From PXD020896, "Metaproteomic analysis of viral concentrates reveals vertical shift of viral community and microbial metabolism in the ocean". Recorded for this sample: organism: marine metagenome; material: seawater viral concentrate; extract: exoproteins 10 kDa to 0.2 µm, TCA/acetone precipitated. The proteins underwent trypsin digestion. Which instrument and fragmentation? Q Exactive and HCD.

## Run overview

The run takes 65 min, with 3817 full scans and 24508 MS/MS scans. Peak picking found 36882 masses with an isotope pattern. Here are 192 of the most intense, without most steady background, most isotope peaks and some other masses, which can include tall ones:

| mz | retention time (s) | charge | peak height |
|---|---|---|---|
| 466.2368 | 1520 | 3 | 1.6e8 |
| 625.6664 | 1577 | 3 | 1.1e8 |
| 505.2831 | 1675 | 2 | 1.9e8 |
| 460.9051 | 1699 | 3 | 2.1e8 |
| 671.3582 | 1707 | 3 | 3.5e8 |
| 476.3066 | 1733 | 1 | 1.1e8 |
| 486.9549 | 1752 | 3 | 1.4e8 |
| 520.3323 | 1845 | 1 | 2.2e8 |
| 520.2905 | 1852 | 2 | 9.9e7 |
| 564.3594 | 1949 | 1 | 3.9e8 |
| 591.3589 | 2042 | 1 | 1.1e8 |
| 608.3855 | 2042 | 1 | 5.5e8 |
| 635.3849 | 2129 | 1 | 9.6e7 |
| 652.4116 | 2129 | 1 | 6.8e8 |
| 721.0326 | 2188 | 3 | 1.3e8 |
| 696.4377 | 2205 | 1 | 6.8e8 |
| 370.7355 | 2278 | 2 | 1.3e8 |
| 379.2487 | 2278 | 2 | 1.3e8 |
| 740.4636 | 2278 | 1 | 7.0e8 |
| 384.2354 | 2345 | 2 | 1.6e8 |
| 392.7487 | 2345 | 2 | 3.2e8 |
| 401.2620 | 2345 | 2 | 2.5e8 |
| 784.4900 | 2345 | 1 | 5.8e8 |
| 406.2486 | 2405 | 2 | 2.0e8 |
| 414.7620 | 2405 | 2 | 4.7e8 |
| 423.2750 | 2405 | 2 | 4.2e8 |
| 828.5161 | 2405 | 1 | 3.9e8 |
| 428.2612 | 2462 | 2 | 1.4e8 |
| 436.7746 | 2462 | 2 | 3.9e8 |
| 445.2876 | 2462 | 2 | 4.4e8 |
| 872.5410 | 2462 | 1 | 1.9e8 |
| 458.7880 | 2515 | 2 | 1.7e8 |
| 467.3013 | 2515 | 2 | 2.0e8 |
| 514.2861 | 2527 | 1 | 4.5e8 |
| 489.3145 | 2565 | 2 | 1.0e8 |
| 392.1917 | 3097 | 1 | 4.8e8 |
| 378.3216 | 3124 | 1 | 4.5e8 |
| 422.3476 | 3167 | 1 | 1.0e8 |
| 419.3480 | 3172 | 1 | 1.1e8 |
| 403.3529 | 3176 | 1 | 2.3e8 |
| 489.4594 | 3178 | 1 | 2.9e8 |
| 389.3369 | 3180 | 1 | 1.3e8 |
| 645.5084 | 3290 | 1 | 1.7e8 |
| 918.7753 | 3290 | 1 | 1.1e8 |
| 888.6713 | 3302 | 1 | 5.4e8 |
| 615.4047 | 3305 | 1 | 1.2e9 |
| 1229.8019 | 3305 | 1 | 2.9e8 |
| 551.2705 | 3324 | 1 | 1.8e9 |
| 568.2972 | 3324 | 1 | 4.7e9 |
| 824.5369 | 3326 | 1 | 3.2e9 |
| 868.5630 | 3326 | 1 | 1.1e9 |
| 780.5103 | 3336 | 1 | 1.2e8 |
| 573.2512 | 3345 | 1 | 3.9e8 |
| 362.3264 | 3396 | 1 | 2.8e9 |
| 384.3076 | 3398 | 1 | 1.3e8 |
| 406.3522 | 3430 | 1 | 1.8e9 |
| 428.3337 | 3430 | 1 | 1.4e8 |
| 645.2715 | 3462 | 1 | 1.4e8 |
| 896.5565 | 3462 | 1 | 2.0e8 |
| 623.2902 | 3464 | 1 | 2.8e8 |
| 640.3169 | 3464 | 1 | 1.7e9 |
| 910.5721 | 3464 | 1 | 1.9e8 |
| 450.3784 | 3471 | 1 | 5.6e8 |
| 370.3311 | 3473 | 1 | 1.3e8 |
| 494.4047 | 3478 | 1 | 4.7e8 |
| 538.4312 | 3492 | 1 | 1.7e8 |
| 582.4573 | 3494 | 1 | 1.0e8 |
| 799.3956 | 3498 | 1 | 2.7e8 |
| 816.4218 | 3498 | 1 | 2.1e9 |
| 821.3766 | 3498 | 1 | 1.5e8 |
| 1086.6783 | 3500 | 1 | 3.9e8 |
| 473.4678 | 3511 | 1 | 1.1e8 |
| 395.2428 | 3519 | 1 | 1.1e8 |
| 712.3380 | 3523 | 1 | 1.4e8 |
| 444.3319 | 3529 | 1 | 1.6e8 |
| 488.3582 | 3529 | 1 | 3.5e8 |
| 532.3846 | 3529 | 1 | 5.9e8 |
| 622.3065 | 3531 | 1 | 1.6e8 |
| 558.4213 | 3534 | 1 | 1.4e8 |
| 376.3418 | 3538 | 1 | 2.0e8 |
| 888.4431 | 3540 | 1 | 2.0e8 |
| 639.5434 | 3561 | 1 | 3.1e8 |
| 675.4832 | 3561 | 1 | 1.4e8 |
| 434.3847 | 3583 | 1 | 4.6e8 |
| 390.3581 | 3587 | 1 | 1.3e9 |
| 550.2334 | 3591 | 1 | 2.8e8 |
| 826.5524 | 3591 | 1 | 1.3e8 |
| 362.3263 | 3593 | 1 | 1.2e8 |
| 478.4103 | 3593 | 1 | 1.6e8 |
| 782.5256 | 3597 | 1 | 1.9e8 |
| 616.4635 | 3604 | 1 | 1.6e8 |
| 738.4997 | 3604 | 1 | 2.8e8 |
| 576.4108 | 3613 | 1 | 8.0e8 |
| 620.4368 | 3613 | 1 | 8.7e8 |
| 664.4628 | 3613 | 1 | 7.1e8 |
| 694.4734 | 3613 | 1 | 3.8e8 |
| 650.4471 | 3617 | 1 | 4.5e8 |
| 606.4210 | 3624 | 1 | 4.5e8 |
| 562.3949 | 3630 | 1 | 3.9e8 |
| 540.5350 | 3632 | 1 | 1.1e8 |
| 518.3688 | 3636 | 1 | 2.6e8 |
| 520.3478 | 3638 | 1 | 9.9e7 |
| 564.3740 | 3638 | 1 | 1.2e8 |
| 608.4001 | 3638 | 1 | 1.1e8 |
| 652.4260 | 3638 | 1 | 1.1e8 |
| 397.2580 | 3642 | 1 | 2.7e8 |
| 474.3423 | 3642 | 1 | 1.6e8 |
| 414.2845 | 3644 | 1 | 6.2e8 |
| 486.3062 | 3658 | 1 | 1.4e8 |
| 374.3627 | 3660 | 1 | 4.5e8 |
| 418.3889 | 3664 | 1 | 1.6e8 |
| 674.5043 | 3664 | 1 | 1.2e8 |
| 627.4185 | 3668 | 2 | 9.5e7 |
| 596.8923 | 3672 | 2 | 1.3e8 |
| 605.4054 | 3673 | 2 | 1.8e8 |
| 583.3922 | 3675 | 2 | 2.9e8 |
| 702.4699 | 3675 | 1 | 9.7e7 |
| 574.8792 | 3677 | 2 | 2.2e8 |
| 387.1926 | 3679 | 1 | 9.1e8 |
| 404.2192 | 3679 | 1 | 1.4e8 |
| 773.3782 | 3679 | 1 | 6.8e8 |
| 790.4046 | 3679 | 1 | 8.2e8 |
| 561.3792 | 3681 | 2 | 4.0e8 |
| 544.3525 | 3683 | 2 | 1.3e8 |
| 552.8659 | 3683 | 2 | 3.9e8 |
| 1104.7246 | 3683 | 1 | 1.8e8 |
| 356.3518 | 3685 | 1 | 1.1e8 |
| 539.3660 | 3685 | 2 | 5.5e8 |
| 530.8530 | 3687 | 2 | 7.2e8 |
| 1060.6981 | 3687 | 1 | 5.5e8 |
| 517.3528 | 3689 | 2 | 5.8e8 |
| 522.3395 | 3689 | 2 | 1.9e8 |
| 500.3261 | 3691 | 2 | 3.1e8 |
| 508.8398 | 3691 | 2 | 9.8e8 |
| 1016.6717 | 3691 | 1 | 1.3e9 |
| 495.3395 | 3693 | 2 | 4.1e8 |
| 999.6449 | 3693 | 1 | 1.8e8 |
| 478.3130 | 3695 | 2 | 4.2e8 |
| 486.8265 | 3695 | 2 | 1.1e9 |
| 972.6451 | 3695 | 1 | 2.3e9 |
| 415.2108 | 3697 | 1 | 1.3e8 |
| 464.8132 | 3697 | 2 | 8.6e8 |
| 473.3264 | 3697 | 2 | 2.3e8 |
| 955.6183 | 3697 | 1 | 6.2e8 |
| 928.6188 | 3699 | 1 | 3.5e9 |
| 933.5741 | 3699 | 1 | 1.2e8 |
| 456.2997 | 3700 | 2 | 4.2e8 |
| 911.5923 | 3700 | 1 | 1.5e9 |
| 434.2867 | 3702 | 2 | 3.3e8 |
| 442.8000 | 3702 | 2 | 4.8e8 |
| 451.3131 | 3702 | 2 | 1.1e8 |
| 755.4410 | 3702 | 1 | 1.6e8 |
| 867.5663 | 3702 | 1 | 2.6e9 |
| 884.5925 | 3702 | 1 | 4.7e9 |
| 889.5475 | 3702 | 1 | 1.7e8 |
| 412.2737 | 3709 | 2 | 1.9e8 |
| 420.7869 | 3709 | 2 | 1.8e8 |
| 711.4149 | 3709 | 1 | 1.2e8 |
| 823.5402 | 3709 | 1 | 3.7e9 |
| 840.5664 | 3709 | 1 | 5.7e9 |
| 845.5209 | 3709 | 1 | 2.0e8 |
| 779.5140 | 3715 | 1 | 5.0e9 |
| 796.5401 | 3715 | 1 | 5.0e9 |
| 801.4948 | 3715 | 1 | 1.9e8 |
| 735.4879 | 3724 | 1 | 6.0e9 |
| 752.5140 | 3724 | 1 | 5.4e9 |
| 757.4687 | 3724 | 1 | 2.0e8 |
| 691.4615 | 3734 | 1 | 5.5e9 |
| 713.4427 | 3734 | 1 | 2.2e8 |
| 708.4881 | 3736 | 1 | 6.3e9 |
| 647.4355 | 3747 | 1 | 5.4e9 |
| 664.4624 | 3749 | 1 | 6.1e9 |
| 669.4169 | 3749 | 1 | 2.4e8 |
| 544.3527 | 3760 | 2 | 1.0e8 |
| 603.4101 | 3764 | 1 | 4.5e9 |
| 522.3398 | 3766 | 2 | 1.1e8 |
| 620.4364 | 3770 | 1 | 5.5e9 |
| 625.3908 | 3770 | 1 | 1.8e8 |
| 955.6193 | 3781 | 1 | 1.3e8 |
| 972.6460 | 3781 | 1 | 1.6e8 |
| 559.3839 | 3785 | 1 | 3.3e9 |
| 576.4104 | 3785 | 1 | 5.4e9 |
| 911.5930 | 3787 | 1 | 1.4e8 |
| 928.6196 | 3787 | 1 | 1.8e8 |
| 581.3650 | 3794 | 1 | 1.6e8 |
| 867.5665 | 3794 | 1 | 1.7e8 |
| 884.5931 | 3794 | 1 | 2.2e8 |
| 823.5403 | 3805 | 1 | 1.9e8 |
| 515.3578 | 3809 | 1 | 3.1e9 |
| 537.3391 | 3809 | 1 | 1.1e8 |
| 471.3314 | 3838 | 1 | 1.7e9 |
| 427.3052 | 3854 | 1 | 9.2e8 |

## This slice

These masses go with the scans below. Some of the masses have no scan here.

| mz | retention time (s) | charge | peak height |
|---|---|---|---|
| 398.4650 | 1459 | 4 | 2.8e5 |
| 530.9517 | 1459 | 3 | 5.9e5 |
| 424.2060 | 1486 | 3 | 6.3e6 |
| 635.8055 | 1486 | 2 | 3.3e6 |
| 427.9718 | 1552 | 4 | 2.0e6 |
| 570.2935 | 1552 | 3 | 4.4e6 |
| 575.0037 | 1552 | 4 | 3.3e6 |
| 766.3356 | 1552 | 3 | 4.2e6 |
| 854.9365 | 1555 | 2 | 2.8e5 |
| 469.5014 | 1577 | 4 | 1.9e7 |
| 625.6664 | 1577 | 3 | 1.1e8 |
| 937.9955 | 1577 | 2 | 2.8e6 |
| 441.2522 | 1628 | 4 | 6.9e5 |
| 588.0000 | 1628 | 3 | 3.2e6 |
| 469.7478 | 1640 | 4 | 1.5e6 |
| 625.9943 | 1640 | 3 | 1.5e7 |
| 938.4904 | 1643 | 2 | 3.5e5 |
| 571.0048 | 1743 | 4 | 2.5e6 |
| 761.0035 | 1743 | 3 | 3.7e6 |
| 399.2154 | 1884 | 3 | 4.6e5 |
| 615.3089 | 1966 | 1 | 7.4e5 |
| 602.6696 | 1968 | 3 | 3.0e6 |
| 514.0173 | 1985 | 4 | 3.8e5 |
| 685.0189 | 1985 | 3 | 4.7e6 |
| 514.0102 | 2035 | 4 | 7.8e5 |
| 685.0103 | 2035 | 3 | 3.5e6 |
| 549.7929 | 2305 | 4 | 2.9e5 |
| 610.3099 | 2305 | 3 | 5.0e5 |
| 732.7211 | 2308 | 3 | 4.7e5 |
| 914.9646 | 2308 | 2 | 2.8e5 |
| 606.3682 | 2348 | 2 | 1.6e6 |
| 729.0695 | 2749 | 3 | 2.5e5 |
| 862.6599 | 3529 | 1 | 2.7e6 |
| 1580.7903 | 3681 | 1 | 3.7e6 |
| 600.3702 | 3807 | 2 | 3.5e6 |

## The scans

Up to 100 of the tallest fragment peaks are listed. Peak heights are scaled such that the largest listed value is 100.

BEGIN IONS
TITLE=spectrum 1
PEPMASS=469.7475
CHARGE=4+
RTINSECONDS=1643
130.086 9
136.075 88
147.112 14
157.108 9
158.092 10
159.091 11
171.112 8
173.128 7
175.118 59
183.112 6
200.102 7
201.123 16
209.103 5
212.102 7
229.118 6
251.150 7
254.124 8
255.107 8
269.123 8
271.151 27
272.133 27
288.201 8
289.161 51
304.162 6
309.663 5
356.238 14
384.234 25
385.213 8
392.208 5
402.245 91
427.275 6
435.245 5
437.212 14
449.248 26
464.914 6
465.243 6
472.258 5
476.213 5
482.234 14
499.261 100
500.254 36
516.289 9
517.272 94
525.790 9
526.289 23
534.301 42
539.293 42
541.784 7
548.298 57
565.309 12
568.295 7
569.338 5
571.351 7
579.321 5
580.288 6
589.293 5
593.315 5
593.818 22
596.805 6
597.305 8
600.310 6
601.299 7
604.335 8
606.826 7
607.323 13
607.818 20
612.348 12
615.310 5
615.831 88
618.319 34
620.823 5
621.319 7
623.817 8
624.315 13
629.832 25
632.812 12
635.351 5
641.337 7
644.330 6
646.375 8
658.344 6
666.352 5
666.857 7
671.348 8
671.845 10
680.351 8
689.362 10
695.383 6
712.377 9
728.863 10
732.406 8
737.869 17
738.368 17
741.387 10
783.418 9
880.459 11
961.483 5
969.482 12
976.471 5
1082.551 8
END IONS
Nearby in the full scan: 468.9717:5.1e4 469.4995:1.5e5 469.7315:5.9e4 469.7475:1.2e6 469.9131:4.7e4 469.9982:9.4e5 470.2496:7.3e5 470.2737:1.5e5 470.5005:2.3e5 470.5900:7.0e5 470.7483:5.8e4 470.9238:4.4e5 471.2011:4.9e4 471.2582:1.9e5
Likeliest peptide: RNLDIERPTYTN(deam)LNR
How sure: 0.99
Annotation:
499.261	b4
517.272	y4
402.245	y3
136.075	imm. Y
175.118	y1
548.298	b9++
289.161	y2
539.293	b9-H2O++
618.319	y5
271.151	b2
272.133	y2-NH3
449.248	b7++
629.832	b10++
384.234	b3
738.368	b12++ isotope
737.869	b12++
201.123	int LD-CO
356.238	a3
482.234	b4-NH3
632.812	y10++
612.348	b5
880.459	b7-NH3
689.362	y11++
671.845	b11-NH3++
158.092	y1-NH3
741.387	b6
728.863	b12-H2O++
157.108	y1-H2O
680.351	b11++
671.348	b11-H2O++
254.124	b2-NH3
623.817	y10-H2O++
621.319	b10-NH3++
568.295	y9++
229.118	int LD
465.243	precursor-H2O++++
600.310	y5-H2O
309.663	y5++
620.823	b10-H2O++

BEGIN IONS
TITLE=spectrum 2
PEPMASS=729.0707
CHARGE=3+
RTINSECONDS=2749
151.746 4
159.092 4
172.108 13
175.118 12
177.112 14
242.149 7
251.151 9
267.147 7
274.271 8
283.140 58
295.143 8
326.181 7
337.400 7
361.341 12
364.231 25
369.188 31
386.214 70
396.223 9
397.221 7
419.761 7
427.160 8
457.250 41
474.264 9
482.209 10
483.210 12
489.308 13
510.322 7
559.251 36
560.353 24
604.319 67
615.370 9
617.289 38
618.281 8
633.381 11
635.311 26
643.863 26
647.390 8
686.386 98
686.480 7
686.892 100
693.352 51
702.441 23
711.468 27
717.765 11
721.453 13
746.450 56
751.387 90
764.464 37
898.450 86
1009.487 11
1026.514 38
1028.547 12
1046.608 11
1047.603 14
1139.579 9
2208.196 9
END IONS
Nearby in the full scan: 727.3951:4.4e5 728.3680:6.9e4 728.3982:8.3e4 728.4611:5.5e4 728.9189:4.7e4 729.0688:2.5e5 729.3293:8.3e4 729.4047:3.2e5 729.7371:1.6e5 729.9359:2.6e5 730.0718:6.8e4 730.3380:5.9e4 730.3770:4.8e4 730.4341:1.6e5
Likeliest peptide: ILHTISVPGQIQFFFAPGGR
How sure: 0.99
Annotation:
751.387	y7
898.450	y8
386.214	y4
604.319	y6
283.140	int PGQ
746.450	b7-H2O
457.250	y5
1026.514	y9
764.464	b7
369.188	y4-NH3
364.231	b3
560.353	b5-H2O
175.118	y1
1009.487	y9-NH3
396.223	int PGQI
251.151	int LH
647.390	b6-H2O
295.143	int FF
267.147	int FF-CO
242.149	int QI

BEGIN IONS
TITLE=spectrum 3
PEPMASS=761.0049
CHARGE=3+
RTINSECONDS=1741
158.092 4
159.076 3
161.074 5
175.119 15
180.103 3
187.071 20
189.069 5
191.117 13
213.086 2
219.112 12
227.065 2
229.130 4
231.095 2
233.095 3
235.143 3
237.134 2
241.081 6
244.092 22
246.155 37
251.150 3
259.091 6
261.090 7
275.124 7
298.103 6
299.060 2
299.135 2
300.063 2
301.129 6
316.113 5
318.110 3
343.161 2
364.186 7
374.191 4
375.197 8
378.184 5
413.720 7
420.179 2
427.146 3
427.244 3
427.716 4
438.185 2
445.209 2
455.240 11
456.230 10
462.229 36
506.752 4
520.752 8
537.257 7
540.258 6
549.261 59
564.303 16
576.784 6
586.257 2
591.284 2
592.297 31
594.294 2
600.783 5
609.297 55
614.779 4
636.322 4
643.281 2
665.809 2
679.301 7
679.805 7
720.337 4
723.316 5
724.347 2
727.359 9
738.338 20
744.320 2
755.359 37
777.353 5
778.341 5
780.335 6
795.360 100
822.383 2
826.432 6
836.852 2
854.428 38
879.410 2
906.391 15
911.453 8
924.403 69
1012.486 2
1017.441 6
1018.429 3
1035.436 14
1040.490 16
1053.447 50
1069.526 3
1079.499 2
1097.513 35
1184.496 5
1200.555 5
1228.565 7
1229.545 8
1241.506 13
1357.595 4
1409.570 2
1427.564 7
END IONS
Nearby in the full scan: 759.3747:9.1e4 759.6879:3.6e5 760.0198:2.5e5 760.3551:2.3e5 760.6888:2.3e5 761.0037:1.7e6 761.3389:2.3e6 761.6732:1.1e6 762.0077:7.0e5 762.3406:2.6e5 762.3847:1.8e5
Likeliest peptide: AFVHHYVGEGMEEGEFSEAR
How sure: 0.99
Annotation:
795.360	y7
924.403	y8
549.261	b10++
609.297	y5
1053.447	y9
854.428	b7
755.359	b6
246.155	y2
462.229	y4
1097.513	b10
592.297	b5
244.092	int GEG
738.338	y6
187.071	int GE
564.303	a5
1040.490	b9
906.391	y8-H2O
175.119	y1
1035.436	y9-H2O
191.117	a2
1241.506	y11
219.112	b2
455.240	b4
456.230	b8++
911.453	b8
375.197	y3
520.752	b9++
275.124	int HH
679.805	b12++ isotope
679.301	b12++
537.257	int VHHY
261.090	int ME
1427.564	y13
301.129	int HY
241.081	int EE-H2O
259.091	int EE
826.432	a7
298.103	int EEG-H2O
540.258	b10-H2O++
189.069	int GM
777.353	y7-H2O
1184.496	y10
316.113	int EEG
161.074	int GM-CO
778.341	y7-NH3
378.184	b6++
614.779	b11++
427.716	b7++
1357.595	b12
374.191	int VHH
229.130	y2-NH3
158.092	y1-NH3
1018.429	b18++
233.095	int ME-CO
159.076	int GE-CO
427.244	a4
318.110	int EGM
231.095	int EE-CO
343.161	int VGEG
438.185	int HHY
836.852	b15++
237.134	int VH
1079.499	b10-H2O
1409.570	y13-H2O
591.284	y5-H2O

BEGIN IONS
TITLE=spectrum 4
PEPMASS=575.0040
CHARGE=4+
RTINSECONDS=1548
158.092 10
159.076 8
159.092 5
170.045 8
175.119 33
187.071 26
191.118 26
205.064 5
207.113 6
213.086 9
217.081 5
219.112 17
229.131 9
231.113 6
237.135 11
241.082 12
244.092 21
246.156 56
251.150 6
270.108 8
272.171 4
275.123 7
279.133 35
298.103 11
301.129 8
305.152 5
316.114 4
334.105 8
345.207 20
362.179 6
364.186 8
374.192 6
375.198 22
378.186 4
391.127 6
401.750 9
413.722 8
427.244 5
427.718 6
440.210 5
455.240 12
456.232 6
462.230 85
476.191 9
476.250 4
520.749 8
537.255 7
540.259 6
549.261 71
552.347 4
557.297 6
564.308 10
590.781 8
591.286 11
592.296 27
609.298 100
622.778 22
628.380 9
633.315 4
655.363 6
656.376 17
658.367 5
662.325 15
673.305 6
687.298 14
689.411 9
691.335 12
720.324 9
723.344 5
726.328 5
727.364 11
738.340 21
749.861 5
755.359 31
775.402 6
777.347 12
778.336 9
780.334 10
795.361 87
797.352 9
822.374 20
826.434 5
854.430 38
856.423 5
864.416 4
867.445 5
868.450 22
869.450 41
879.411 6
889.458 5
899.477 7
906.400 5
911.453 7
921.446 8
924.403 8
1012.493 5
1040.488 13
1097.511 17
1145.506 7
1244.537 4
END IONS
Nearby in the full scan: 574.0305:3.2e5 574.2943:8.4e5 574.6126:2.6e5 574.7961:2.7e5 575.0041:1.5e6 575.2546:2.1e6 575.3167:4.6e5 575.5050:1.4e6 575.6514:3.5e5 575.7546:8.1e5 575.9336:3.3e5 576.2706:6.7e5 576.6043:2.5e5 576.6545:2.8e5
Compared with scan 3, the neutral mass is about 15.99 Da heavier. Shared peaks include scan 3's y1, y2, y3, y4, y5, y6, y7 and y8. Moved by the same mass, divided by the ion's charge: scan 3's b11++ to 622.778, b12++ to 687.298.
Likeliest peptide: AFVHHYVGEGM(ox)EEGEFSEAR
How sure: 0.99
Annotation:
609.298	y5
795.361	y7
462.230	y4
549.261	b10++
246.156	y2
854.430	b7
175.119	y1
755.359	b6
592.296	b5
187.071	int GE
191.118	a2
375.198	y3
622.778	b11++
738.340	y6
244.092	int GEG
1097.511	b10
219.112	b2
687.298	b12++
1040.488	b9
455.240	b4
777.347	y7-H2O
591.286	y5-H2O
237.135	int VH
298.103	int EEG-H2O
727.364	a6
158.092	y1-NH3
780.334	b14++
229.131	y2-NH3
720.324	y6-H2O
778.336	y7-NH3
520.749	b9++
159.076	int GE-CO
334.105	int EGM(ox)
301.129	int HY
924.403	y8
911.453	b8
537.255	int VHHY
275.123	int HH
456.232	b8++
391.127	int GEGM(ox)
427.718	b7++
374.192	int VHH
540.259	b10-H2O++
906.400	y8-H2O
205.064	int GM(ox)
305.152	y5++
427.244	a4
1012.493	a9
217.081	int SE
826.434	a7
378.186	b6++
316.114	int EEG

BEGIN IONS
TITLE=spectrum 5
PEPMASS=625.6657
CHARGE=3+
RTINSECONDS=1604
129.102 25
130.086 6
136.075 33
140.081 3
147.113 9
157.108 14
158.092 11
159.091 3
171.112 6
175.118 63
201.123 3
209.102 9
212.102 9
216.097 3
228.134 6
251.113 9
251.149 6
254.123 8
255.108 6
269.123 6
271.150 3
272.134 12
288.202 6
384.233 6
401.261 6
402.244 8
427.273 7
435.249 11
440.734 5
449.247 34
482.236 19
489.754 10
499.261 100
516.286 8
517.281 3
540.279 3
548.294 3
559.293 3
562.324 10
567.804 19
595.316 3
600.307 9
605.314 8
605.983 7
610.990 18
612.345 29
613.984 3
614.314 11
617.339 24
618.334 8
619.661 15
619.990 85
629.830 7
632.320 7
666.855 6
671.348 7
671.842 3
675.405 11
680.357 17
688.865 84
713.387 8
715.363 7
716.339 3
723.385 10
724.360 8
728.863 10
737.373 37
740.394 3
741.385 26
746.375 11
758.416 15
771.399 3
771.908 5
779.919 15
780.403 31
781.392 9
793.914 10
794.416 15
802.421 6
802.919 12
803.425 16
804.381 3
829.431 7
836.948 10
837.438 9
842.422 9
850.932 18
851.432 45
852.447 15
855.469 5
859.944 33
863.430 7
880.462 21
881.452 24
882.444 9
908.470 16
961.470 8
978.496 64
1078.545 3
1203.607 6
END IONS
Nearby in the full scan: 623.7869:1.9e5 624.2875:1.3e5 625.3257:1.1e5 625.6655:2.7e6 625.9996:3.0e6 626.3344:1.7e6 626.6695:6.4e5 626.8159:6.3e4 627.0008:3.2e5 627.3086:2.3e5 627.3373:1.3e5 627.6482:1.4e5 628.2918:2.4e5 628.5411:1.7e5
Against scan 1, this peptide measures about 0.99 Da lighter. The peaks in common include that scan's b5, b6, b7++, b9++, b10++, b11++, y1 and y3. Moved by the same mass, divided by the ion's charge: that scan's b12++ to 737.373, y4 to 516.286, y5 to 617.339, y9++ to 567.804, y10++ to 632.320.
Likeliest peptide: RNLDIERPTYTNLNR
How sure: 0.99
Annotation:
499.261	b4
619.990	precursor-NH3+++
688.865	y11++
978.496	y8
175.118	y1
851.432	y14-NH3++
737.373	b12++
449.247	b7++
859.944	y14++
136.075	imm. Y
780.403	y6
612.345	b5
741.385	b6
881.452	y7
617.339	y5
880.462	b7-NH3
482.236	b4-NH3
567.804	y9++
850.932	b14++
680.357	b11++
803.425	y13++ isotope
619.661	precursor-H2O+++
794.416	b13++ isotope
157.108	y1-H2O
802.919	y13++
272.134	y2-NH3
746.375	y12++
158.092	y1-NH3
793.914	b13++
728.863	b12-NH3++
489.754	y8++
842.422	b14-NH3++
600.307	y5-NH3
961.470	y8-NH3
402.244	y3
713.387	a6
254.123	b2-NH3
516.286	y4
724.360	b6-NH3
671.348	b11-H2O++
629.830	b10++
863.430	y7-H2O
632.320	y10++
384.233	b3
228.134	int NL
440.734	b7-NH3++
559.293	y9-NH3++
595.316	b5-NH3
671.842	b11-NH3++
548.294	b9++
216.097	int TN
271.150	b2

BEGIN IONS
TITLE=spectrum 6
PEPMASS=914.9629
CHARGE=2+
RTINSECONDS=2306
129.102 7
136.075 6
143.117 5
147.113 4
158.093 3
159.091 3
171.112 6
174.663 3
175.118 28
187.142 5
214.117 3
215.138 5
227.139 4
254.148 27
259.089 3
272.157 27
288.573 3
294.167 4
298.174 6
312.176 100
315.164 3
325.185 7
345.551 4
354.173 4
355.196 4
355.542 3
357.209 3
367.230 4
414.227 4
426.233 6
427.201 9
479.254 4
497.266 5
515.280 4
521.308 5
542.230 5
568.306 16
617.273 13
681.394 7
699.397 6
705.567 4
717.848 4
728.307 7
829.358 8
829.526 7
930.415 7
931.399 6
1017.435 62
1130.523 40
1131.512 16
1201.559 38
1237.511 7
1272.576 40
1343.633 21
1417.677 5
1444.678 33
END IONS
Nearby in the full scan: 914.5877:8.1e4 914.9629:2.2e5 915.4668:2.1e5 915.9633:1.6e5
Likeliest peptide: GITITAAAISTSWQ(deam)DHR
How sure: 0.95
Annotation:
312.176	y2
1017.435	y8
1130.523	y9
1272.576	y11
1201.559	y10
1444.678	y13
175.118	y1
272.157	b3
254.148	b3-H2O
1343.633	y12
427.201	y3
829.358	y6
681.394	b8-H2O
930.415	y7
699.397	b8
171.112	b2
187.142	int IT-CO
215.138	int IT
143.117	a2
294.167	y2-H2O
367.230	b4-H2O
315.164	int TAAA
159.091	imm. W
214.117	int AAA
158.093	y1-NH3

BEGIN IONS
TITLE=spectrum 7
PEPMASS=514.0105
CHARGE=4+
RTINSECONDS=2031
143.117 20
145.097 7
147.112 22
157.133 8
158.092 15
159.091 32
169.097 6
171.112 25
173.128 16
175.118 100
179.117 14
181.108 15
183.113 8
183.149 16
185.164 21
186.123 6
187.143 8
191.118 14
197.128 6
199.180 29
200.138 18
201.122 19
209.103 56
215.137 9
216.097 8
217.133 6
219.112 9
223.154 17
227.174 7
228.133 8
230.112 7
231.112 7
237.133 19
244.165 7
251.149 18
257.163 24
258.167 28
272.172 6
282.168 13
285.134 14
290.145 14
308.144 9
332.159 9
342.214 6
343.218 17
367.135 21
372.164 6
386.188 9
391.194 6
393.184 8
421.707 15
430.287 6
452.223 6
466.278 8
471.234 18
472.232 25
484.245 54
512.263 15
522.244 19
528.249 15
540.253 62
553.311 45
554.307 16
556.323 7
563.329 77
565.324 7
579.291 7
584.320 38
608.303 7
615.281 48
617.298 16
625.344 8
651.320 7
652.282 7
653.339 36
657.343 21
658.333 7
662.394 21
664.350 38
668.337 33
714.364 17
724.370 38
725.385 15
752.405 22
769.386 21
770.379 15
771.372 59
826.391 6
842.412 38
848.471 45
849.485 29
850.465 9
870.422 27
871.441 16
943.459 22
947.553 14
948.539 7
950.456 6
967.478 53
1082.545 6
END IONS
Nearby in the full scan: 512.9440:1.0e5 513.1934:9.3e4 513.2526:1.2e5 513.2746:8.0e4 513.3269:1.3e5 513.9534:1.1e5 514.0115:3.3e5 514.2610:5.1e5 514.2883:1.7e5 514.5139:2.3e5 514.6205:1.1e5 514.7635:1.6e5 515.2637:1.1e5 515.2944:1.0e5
Likeliest peptide: HAPSFLAFTNPTTN(deam)SYKR
How sure: 0.99
Annotation:
175.118	y1
540.253	b5
209.103	b2
484.245	y8++
967.478	y8
553.311	y4
724.370	b7
653.339	b6
668.337	y5
870.422	y7
769.386	y6
522.244	b5-H2O
871.441	b8
181.108	a2
158.092	y1-NH3
512.263	a5
332.159	int PSF
466.278	y3
393.184	b4
625.344	a6
651.320	y5-NH3
950.456	y8-NH3

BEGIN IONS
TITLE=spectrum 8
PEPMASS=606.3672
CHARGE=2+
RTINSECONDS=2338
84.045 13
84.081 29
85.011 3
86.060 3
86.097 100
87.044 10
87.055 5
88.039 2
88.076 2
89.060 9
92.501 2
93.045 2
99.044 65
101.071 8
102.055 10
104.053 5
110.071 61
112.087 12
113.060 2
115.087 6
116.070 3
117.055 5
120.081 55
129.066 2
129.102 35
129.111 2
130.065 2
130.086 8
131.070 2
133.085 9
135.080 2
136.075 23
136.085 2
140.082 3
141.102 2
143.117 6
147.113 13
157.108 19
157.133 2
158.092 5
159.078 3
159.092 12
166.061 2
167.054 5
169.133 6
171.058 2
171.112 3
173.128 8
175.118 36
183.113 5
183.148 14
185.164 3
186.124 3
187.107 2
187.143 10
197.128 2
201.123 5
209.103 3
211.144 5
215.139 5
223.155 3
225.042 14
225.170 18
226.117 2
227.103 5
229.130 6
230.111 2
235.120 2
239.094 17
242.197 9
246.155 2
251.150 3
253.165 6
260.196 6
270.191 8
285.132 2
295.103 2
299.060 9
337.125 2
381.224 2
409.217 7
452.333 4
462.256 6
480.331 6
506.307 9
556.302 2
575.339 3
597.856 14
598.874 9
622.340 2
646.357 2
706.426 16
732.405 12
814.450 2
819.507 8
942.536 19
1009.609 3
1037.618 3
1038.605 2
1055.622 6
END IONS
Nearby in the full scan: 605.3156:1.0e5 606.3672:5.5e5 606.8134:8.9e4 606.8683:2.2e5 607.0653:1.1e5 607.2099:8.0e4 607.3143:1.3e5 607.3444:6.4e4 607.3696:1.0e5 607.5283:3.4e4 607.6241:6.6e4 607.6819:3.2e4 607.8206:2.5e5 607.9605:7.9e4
Likeliest peptide: RIPIPELFAR
How sure: 0.99
Annotation:
86.097	imm. L/I
120.081	imm. F
175.118	y1
942.536	y8
157.108	y1-H2O
706.426	b6
597.856	precursor-NH3++
84.045	imm. E-H2O
112.087	imm. R-NH3
732.405	y6
102.055	imm. E
242.197	a2
506.307	y4
270.191	b2
819.507	b7
229.130	y2-NH3
253.165	b2-NH3
480.331	b4
1055.622	y9
158.092	y1-NH3
452.333	a4
1037.618	b9
246.155	y2
1038.605	y9-NH3

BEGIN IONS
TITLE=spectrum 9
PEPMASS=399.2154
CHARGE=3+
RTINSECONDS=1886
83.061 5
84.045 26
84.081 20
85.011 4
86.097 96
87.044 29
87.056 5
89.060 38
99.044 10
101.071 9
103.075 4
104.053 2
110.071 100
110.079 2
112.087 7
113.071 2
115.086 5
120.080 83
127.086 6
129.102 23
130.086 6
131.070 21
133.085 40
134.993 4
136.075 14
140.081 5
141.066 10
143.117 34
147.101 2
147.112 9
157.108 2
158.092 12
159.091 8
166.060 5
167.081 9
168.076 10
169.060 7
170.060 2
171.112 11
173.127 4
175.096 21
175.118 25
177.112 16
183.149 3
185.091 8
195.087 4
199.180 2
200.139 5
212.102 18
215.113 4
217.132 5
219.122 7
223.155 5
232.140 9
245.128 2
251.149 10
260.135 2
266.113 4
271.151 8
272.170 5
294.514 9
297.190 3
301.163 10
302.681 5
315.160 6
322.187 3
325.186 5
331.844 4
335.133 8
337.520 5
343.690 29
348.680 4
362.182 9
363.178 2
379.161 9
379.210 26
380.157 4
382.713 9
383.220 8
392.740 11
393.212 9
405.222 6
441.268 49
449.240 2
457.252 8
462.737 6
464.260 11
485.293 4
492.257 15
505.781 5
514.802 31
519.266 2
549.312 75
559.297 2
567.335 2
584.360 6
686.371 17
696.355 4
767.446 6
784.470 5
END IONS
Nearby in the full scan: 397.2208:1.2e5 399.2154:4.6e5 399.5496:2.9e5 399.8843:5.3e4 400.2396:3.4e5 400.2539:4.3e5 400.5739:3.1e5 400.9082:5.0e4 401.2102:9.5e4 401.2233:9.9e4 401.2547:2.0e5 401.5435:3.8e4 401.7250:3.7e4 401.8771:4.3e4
Likeliest peptide: QGPNLHGLFGR
How sure: 0.99
Annotation:
110.071	imm. H
86.097	imm. L/I
120.080	imm. F
549.312	y5
143.117	int GL-CO
343.690	y6++
379.210	y3
84.045	imm. Q-NH3
175.118	y1
212.102	int PN
686.371	y6
492.257	b5-H2O
158.092	a2
171.112	int GL
168.076	b2-H2O
251.149	int LH
393.212	precursor-H2O+++
362.182	y3-NH3
232.140	y2
101.071	a1
457.252	y8++
169.060	b2-NH3
112.087	imm. R-NH3
315.160	b6-H2O++
223.155	int LH-CO
337.520	y9+++
505.781	y9++
325.186	int PNL
87.056	imm. N
266.113	b3-NH3
380.157	b4-NH3
215.113	y2-NH3
195.087	int HG
519.266	int PNLHG
157.108	y1-H2O

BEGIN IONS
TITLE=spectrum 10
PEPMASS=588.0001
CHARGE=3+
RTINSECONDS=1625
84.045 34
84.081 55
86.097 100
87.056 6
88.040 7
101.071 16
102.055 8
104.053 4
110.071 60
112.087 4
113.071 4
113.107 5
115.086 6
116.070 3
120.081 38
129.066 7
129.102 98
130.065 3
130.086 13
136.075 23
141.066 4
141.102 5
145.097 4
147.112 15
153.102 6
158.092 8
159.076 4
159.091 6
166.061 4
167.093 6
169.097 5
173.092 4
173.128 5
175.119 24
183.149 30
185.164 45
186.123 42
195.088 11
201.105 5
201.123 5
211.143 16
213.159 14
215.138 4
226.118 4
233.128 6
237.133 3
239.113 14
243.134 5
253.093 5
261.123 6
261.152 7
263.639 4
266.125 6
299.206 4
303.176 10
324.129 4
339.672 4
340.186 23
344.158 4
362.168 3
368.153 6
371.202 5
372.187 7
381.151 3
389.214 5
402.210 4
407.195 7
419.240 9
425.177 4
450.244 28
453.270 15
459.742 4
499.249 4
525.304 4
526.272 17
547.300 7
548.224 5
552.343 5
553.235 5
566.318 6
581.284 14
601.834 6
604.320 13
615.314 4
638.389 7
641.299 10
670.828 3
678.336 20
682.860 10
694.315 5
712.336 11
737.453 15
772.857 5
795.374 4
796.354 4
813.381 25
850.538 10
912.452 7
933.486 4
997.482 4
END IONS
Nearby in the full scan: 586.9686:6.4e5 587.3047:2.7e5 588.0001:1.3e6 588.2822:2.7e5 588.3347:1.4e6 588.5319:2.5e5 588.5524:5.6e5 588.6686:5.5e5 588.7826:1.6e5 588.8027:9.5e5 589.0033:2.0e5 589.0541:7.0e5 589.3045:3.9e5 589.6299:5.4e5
Likeliest peptide: VLGKPIELVTADHQNK
How sure: 0.99
Annotation:
86.097	imm. L/I
129.102	y1-H2O
110.071	imm. H
84.081	imm. K-NH3
185.164	a2
84.045	imm. E-H2O
813.381	y7
340.186	int PIE
526.272	y4
101.071	imm. Q
737.453	b7
453.270	int PIEL
147.112	y1
213.159	b2
130.086	y1-NH3
712.336	y6
850.538	b8
682.860	y12++
641.299	y5
102.055	imm. E
912.452	y8
88.040	imm. D
372.187	y3-NH3
407.195	y7++
261.152	y2
87.056	imm. N
552.343	b11-H2O++
389.214	y3
371.202	y3-H2O
425.177	int TADH
796.354	y7-NH3
795.374	y7-H2O
299.206	int LGK
324.129	int ADH
263.639	y4++
381.151	int DHQ

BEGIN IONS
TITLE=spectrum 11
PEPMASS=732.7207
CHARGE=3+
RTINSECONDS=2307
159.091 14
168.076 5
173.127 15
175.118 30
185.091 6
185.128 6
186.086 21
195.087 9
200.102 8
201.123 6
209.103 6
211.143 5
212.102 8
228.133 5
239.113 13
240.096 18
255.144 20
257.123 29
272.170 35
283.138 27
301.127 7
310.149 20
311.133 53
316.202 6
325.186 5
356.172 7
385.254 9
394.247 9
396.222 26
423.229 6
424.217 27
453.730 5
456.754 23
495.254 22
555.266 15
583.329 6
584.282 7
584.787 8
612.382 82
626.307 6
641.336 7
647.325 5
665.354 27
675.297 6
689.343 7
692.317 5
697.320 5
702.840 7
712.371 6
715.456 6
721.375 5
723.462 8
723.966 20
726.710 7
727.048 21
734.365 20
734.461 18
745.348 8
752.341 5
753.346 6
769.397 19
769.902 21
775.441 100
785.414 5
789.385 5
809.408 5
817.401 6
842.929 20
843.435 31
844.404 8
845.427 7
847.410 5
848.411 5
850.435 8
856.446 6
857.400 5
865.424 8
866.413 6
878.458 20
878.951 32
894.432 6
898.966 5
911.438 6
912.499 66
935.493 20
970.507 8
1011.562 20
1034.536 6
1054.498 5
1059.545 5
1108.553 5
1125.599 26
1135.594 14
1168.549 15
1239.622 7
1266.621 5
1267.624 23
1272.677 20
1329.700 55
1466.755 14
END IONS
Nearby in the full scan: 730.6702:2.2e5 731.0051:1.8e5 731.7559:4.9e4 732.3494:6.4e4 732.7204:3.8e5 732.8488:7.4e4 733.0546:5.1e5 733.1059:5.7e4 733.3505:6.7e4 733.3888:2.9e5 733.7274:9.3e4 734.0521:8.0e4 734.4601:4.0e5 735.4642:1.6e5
Likeliest peptide: QGAALAFAHGFNVHYGAVIPR
How sure: 0.99
Annotation:
775.441	y7
612.382	y6
912.499	y8
1329.700	y12
311.133	b4-NH3
272.170	y2
843.435	y15++ isotope
175.118	y1
257.123	b3
665.354	y12++
424.217	b5-NH3
1125.599	y10
456.754	y8++
1267.624	b13-NH3
495.254	b6-NH3
727.048	precursor-NH3+++
186.086	b2
769.902	y14++ isotope
255.144	y2-NH3
878.458	y16++
842.929	y15++
1272.677	y11
1011.562	y9
310.149	b4-H2O
769.397	y14++
240.096	b3-NH3
1168.549	b12-NH3
1466.755	y13
239.113	b3-H2O
195.087	int HG
385.254	y3
970.507	y18++
584.787	b12-H2O++ isotope
200.102	int GAA
356.172	int FAH
301.127	int HY
726.710	precursor-H2O+++
584.282	b12-H2O++
702.840	b14-NH3++
641.336	b7-H2O
209.103	int AH
185.128	int AL
423.229	b5-H2O
1034.536	y20++
712.371	b8-H2O
211.143	int IP
228.133	int GAV
1054.498	b11-NH3
1266.621	b13-H2O
848.411	b17-NH3++
168.076	b2-H2O
453.730	b10-H2O++

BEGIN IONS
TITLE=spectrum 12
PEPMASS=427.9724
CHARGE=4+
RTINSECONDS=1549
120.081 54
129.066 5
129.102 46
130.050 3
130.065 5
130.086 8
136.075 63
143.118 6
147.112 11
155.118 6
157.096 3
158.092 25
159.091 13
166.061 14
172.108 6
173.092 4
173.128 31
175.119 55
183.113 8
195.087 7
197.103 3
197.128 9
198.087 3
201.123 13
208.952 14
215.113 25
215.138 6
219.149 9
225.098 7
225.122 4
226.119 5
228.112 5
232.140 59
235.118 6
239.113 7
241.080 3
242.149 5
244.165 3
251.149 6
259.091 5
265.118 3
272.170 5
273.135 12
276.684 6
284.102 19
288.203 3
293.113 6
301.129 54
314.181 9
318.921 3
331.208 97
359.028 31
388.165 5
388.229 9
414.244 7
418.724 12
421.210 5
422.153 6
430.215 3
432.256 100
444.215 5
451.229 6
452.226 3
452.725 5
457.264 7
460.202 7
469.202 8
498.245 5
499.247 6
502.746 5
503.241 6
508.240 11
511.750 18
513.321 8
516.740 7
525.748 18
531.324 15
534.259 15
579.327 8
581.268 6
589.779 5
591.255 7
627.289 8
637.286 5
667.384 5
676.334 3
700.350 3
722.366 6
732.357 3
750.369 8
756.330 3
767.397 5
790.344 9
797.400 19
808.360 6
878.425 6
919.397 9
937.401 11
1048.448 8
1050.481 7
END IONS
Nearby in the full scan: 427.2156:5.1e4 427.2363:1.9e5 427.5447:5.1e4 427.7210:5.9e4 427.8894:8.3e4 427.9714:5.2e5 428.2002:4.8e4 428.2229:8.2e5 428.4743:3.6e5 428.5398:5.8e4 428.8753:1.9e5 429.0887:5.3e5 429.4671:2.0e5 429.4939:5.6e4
Likeliest peptide: YHSKYEELQVTVGR
How sure: 0.99
Annotation:
432.256	y4
331.208	y3
136.075	imm. Y
232.140	y2
175.119	y1
301.129	b2
129.102	int VG-CO
173.128	int VT-CO
215.113	y2-NH3
158.092	y1-NH3
525.748	b8++
531.324	y5
201.123	int VT
273.135	a2
937.401	b7
508.240	int SKYE
790.344	b6-H2O
314.181	y3-NH3
919.397	b7-H2O
183.113	int VT-H2O
469.202	b7++
460.202	b7-H2O++
225.098	int HS
1050.481	b8
414.244	y4-H2O
516.740	b8-H2O++
581.268	b9-NH3++
293.113	int YE
422.153	int YEE
808.360	b6
388.165	b3
498.245	b4-H2O
259.091	int EE
589.779	b9++
242.149	int LQ
421.210	int KYE
157.096	int VG
197.103	int HS-CO
241.080	int EE-H2O
265.118	int YE-CO

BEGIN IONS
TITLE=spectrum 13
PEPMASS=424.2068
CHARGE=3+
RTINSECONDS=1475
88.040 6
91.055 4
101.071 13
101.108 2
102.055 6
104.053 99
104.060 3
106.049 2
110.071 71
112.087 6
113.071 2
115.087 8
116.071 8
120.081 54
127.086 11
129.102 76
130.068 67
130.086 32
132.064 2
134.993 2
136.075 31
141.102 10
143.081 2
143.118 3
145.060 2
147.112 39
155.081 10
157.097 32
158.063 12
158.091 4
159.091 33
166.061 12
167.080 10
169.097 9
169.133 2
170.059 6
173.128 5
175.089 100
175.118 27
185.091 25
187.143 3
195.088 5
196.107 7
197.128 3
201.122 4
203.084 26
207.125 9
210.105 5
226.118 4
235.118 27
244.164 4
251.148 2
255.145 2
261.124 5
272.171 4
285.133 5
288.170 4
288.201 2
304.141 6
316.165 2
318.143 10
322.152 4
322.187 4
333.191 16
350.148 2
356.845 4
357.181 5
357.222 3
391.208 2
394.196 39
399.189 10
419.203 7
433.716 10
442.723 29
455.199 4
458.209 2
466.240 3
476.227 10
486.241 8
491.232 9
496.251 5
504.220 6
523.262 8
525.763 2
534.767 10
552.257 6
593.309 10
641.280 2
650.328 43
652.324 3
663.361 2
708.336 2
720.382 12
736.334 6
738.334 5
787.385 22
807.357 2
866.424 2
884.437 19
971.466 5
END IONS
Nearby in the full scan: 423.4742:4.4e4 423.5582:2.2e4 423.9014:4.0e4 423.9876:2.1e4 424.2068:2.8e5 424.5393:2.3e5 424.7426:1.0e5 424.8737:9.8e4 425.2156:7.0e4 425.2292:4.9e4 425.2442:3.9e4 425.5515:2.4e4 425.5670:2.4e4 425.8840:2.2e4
Likeliest peptide: MAPSPHGPYWK
How sure: 0.99
Annotation:
175.089	a2
104.053	imm. M
129.102	y1-H2O
110.071	imm. H
650.328	y5
394.196	y6++
147.112	y1
159.091	imm. W
157.097	int PS-CO
130.086	y1-NH3
136.075	imm. Y
442.723	y7++
235.118	int PH
203.084	b2
185.091	int PS
787.385	y6
884.437	y7
333.191	y2
127.086	int GP-CO
593.309	y4
155.081	int GP
167.080	int PS-H2O
318.143	int GPY
534.767	y9++
141.102	int AP-CO
207.125	int PH-CO
169.097	int AP
486.241	y8++
419.203	int PSPH
552.257	int PHGPY
504.220	int GPYW
304.141	int SPH-H2O
738.334	int PHGPYW
496.251	y3
971.466	y8
195.088	int HG
261.124	int PY
357.181	y9+++ isotope
356.845	y9+++
322.152	int SPH
455.199	int HGPY
525.763	y9-H2O++
316.165	y2-NH3
101.108	imm. K
350.148	int YW

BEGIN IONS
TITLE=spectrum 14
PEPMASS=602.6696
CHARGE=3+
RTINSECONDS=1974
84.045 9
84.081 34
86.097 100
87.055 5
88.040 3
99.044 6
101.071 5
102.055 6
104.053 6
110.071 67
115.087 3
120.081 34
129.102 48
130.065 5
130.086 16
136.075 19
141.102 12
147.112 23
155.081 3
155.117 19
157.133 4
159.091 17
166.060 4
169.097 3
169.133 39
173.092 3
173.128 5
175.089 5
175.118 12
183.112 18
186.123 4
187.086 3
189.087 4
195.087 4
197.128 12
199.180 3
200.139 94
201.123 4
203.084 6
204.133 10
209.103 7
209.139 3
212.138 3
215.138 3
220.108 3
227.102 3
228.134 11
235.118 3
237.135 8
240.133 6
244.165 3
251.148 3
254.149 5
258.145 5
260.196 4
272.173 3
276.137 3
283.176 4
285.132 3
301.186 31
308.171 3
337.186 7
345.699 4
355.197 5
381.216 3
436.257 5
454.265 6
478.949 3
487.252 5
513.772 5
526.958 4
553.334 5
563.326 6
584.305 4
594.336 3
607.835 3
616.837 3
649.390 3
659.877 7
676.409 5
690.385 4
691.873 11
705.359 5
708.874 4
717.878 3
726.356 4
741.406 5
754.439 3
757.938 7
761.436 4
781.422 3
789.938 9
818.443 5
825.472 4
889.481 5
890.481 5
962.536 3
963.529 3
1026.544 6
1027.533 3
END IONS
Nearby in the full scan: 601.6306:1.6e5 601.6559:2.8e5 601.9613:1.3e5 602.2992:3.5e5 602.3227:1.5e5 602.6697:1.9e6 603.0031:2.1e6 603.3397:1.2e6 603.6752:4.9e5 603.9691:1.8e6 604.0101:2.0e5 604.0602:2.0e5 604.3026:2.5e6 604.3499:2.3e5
Likeliest peptide: NIPVGTVVHAIEM(ox)KPGK
How sure: 0.99
Annotation:
86.097	imm. L/I
200.139	a2
110.071	imm. H
129.102	y1-H2O
169.133	int PV-CO
84.081	imm. K-NH3
301.186	y3
147.112	y1
183.112	int TV-H2O
130.086	y1-NH3
197.128	int PV
228.134	b2
691.873	y13++
204.133	y2
789.938	y15++
84.045	imm. E-H2O
237.135	int VH
757.938	y15-CH4SO++
659.877	y13-CH4SO++
209.103	int HA
104.053	imm. M
240.133	int VGT-H2O
454.265	int PVGTV
102.055	imm. E
1026.544	y9
741.406	y14++
890.481	y8 isotope
355.197	int PVGT
258.145	int VGT
87.055	a1
254.149	int PVG
553.334	int PVGTVV
173.128	int TV-CO
513.772	y9++
889.481	y8
705.359	y6
818.443	y7
186.123	y2-H2O
526.958	y15+++
201.123	int TV
283.176	y3-H2O
781.422	y15-NH3++
276.137	int M(ox)K
209.139	int VH-CO
308.171	int VHA
155.081	int PG
962.536	y9-CH4SO
754.439	y7-CH4SO

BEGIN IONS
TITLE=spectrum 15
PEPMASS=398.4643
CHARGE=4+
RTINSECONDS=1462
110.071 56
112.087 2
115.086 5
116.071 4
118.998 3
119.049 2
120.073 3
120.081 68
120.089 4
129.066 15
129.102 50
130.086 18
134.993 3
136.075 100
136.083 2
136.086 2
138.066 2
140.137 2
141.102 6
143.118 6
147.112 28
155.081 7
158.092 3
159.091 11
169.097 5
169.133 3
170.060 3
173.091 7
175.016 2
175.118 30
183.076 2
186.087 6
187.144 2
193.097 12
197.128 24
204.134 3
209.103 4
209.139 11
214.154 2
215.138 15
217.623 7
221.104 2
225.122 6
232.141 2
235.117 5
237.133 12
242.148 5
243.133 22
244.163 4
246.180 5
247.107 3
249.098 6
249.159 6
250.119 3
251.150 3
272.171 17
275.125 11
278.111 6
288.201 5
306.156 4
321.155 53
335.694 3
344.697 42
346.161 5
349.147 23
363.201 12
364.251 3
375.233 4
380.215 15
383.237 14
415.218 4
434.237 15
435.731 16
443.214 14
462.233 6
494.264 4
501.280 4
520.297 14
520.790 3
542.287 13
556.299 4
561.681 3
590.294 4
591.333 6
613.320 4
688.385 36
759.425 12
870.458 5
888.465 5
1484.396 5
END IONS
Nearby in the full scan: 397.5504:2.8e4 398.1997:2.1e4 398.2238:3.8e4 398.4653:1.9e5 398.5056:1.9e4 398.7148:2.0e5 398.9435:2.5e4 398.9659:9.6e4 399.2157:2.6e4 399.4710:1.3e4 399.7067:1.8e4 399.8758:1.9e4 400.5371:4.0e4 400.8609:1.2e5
Likeliest peptide: AGGYIQIEAPAHHVK
How sure: 0.99
Annotation:
136.075	imm. Y
110.071	imm. H
321.155	a4
129.102	y1-H2O
344.697	y6++
688.385	y6
147.112	y1
349.147	b4
243.133	int IE
130.086	y1-NH3
435.731	y8-H2O++
434.237	a5
215.138	int IE-CO
129.066	b2
380.215	y7++
383.237	y3
443.214	int PAHH
520.297	y4
759.425	y7
237.133	int HV
275.125	int HH
209.139	int HV-CO
591.333	y5
141.102	int AP-CO
225.122	int IE-H2O
278.111	int GGY
186.087	b3
462.233	b5
870.458	y8-H2O
246.180	y2
888.465	y8
242.148	int IQ
169.097	int AP
346.161	int AHH
209.103	int AH
556.299	y10-H2O++
501.280	y9++
590.294	b6
306.156	int PAH
158.092	a3
214.154	int IQ-CO

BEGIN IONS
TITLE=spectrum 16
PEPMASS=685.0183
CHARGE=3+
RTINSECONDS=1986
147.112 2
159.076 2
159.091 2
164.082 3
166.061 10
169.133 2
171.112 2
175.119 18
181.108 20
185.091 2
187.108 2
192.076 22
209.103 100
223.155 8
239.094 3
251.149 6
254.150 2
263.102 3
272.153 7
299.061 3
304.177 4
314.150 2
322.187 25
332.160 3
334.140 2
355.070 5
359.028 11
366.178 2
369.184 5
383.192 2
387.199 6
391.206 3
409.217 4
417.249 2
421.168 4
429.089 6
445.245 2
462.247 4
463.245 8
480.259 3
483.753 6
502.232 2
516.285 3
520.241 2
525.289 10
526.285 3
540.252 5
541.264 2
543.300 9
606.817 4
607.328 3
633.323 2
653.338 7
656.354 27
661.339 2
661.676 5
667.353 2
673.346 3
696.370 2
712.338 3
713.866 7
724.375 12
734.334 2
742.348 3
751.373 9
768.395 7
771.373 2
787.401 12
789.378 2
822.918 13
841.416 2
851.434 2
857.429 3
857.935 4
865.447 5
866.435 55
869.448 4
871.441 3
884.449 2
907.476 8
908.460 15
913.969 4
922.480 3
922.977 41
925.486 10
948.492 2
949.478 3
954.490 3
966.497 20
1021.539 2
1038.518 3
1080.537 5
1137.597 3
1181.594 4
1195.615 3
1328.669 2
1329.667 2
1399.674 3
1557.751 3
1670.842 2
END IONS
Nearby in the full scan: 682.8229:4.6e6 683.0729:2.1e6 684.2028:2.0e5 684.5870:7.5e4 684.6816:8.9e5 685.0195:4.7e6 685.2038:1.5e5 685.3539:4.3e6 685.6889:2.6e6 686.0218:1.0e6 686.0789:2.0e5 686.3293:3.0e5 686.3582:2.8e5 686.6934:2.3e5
Likeliest peptide: HAPSFLAFTNPTTNSYKR as its M+1 isotope
How sure: 0.99
Annotation:
209.103	b2
922.977	y16++ isotope
181.108	a2
966.497	y8
175.119	y1
724.375	b7
751.373	y6-NH3
653.338	b6
768.395	y6
483.753	y8++
1080.537	y9
540.252	b5
1181.594	y10
869.448	y7
913.969	y16-NH3++
332.160	int PSF
871.441	b8
949.478	y8-NH3
1399.674	y12
954.490	b9-H2O
922.480	y16++
851.434	y7-H2O
667.353	y5
1329.667	y11 isotope
948.492	y8-H2O
1328.669	y11
314.150	int PSF-H2O
445.245	int PSFL

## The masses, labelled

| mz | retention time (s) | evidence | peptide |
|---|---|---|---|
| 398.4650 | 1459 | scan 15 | AGGYIQIEAPAHHVK |
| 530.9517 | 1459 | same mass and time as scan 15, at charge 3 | AGGYIQIEAPAHHVK |
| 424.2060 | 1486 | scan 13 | MAPSPHGPYWK |
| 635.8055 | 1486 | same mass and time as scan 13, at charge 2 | MAPSPHGPYWK |
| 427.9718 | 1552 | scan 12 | YHSKYEELQVTVGR |
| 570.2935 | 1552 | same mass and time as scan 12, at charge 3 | YHSKYEELQVTVGR |
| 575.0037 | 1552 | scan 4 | AFVHHYVGEGM(ox)EEGEFSEAR |
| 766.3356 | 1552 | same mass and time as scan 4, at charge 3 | AFVHHYVGEGM(ox)EEGEFSEAR |
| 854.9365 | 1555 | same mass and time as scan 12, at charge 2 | YHSKYEELQVTVGR |
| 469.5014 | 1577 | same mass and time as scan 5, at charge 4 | RNLDIERPTYTNLNR |
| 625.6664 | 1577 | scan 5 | RNLDIERPTYTNLNR |
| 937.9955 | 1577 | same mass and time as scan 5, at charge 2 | RNLDIERPTYTNLNR |
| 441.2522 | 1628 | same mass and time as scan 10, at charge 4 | VLGKPIELVTADHQNK |
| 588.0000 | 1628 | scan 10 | VLGKPIELVTADHQNK |
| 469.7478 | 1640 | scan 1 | RNLDIERPTYTN(deam)LNR |
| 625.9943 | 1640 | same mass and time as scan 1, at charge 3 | RNLDIERPTYTN(deam)LNR |
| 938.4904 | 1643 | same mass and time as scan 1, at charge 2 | RNLDIERPTYTN(deam)LNR |
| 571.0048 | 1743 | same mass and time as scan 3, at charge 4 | AFVHHYVGEGMEEGEFSEAR |
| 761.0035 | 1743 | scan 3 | AFVHHYVGEGMEEGEFSEAR |
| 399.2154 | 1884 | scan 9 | QGPNLHGLFGR |
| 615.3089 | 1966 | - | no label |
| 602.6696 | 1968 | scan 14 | NIPVGTVVHAIEM(ox)KPGK |
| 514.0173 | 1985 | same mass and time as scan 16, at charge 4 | HAPSFLAFTNPTTNSYKR as its M+1 isotope |
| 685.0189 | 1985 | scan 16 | HAPSFLAFTNPTTNSYKR as its M+1 isotope |
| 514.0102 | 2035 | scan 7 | HAPSFLAFTNPTTN(deam)SYKR |
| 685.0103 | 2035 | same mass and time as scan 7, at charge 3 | HAPSFLAFTNPTTN(deam)SYKR |
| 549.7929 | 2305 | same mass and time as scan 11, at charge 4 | QGAALAFAHGFNVHYGAVIPR |
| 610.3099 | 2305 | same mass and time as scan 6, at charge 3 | GITITAAAISTSWQ(deam)DHR |
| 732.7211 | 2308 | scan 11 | QGAALAFAHGFNVHYGAVIPR |
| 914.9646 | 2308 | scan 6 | GITITAAAISTSWQ(deam)DHR |
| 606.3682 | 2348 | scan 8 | RIPIPELFAR |
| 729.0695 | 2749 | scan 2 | ILHTISVPGQIQFFFAPGGR |
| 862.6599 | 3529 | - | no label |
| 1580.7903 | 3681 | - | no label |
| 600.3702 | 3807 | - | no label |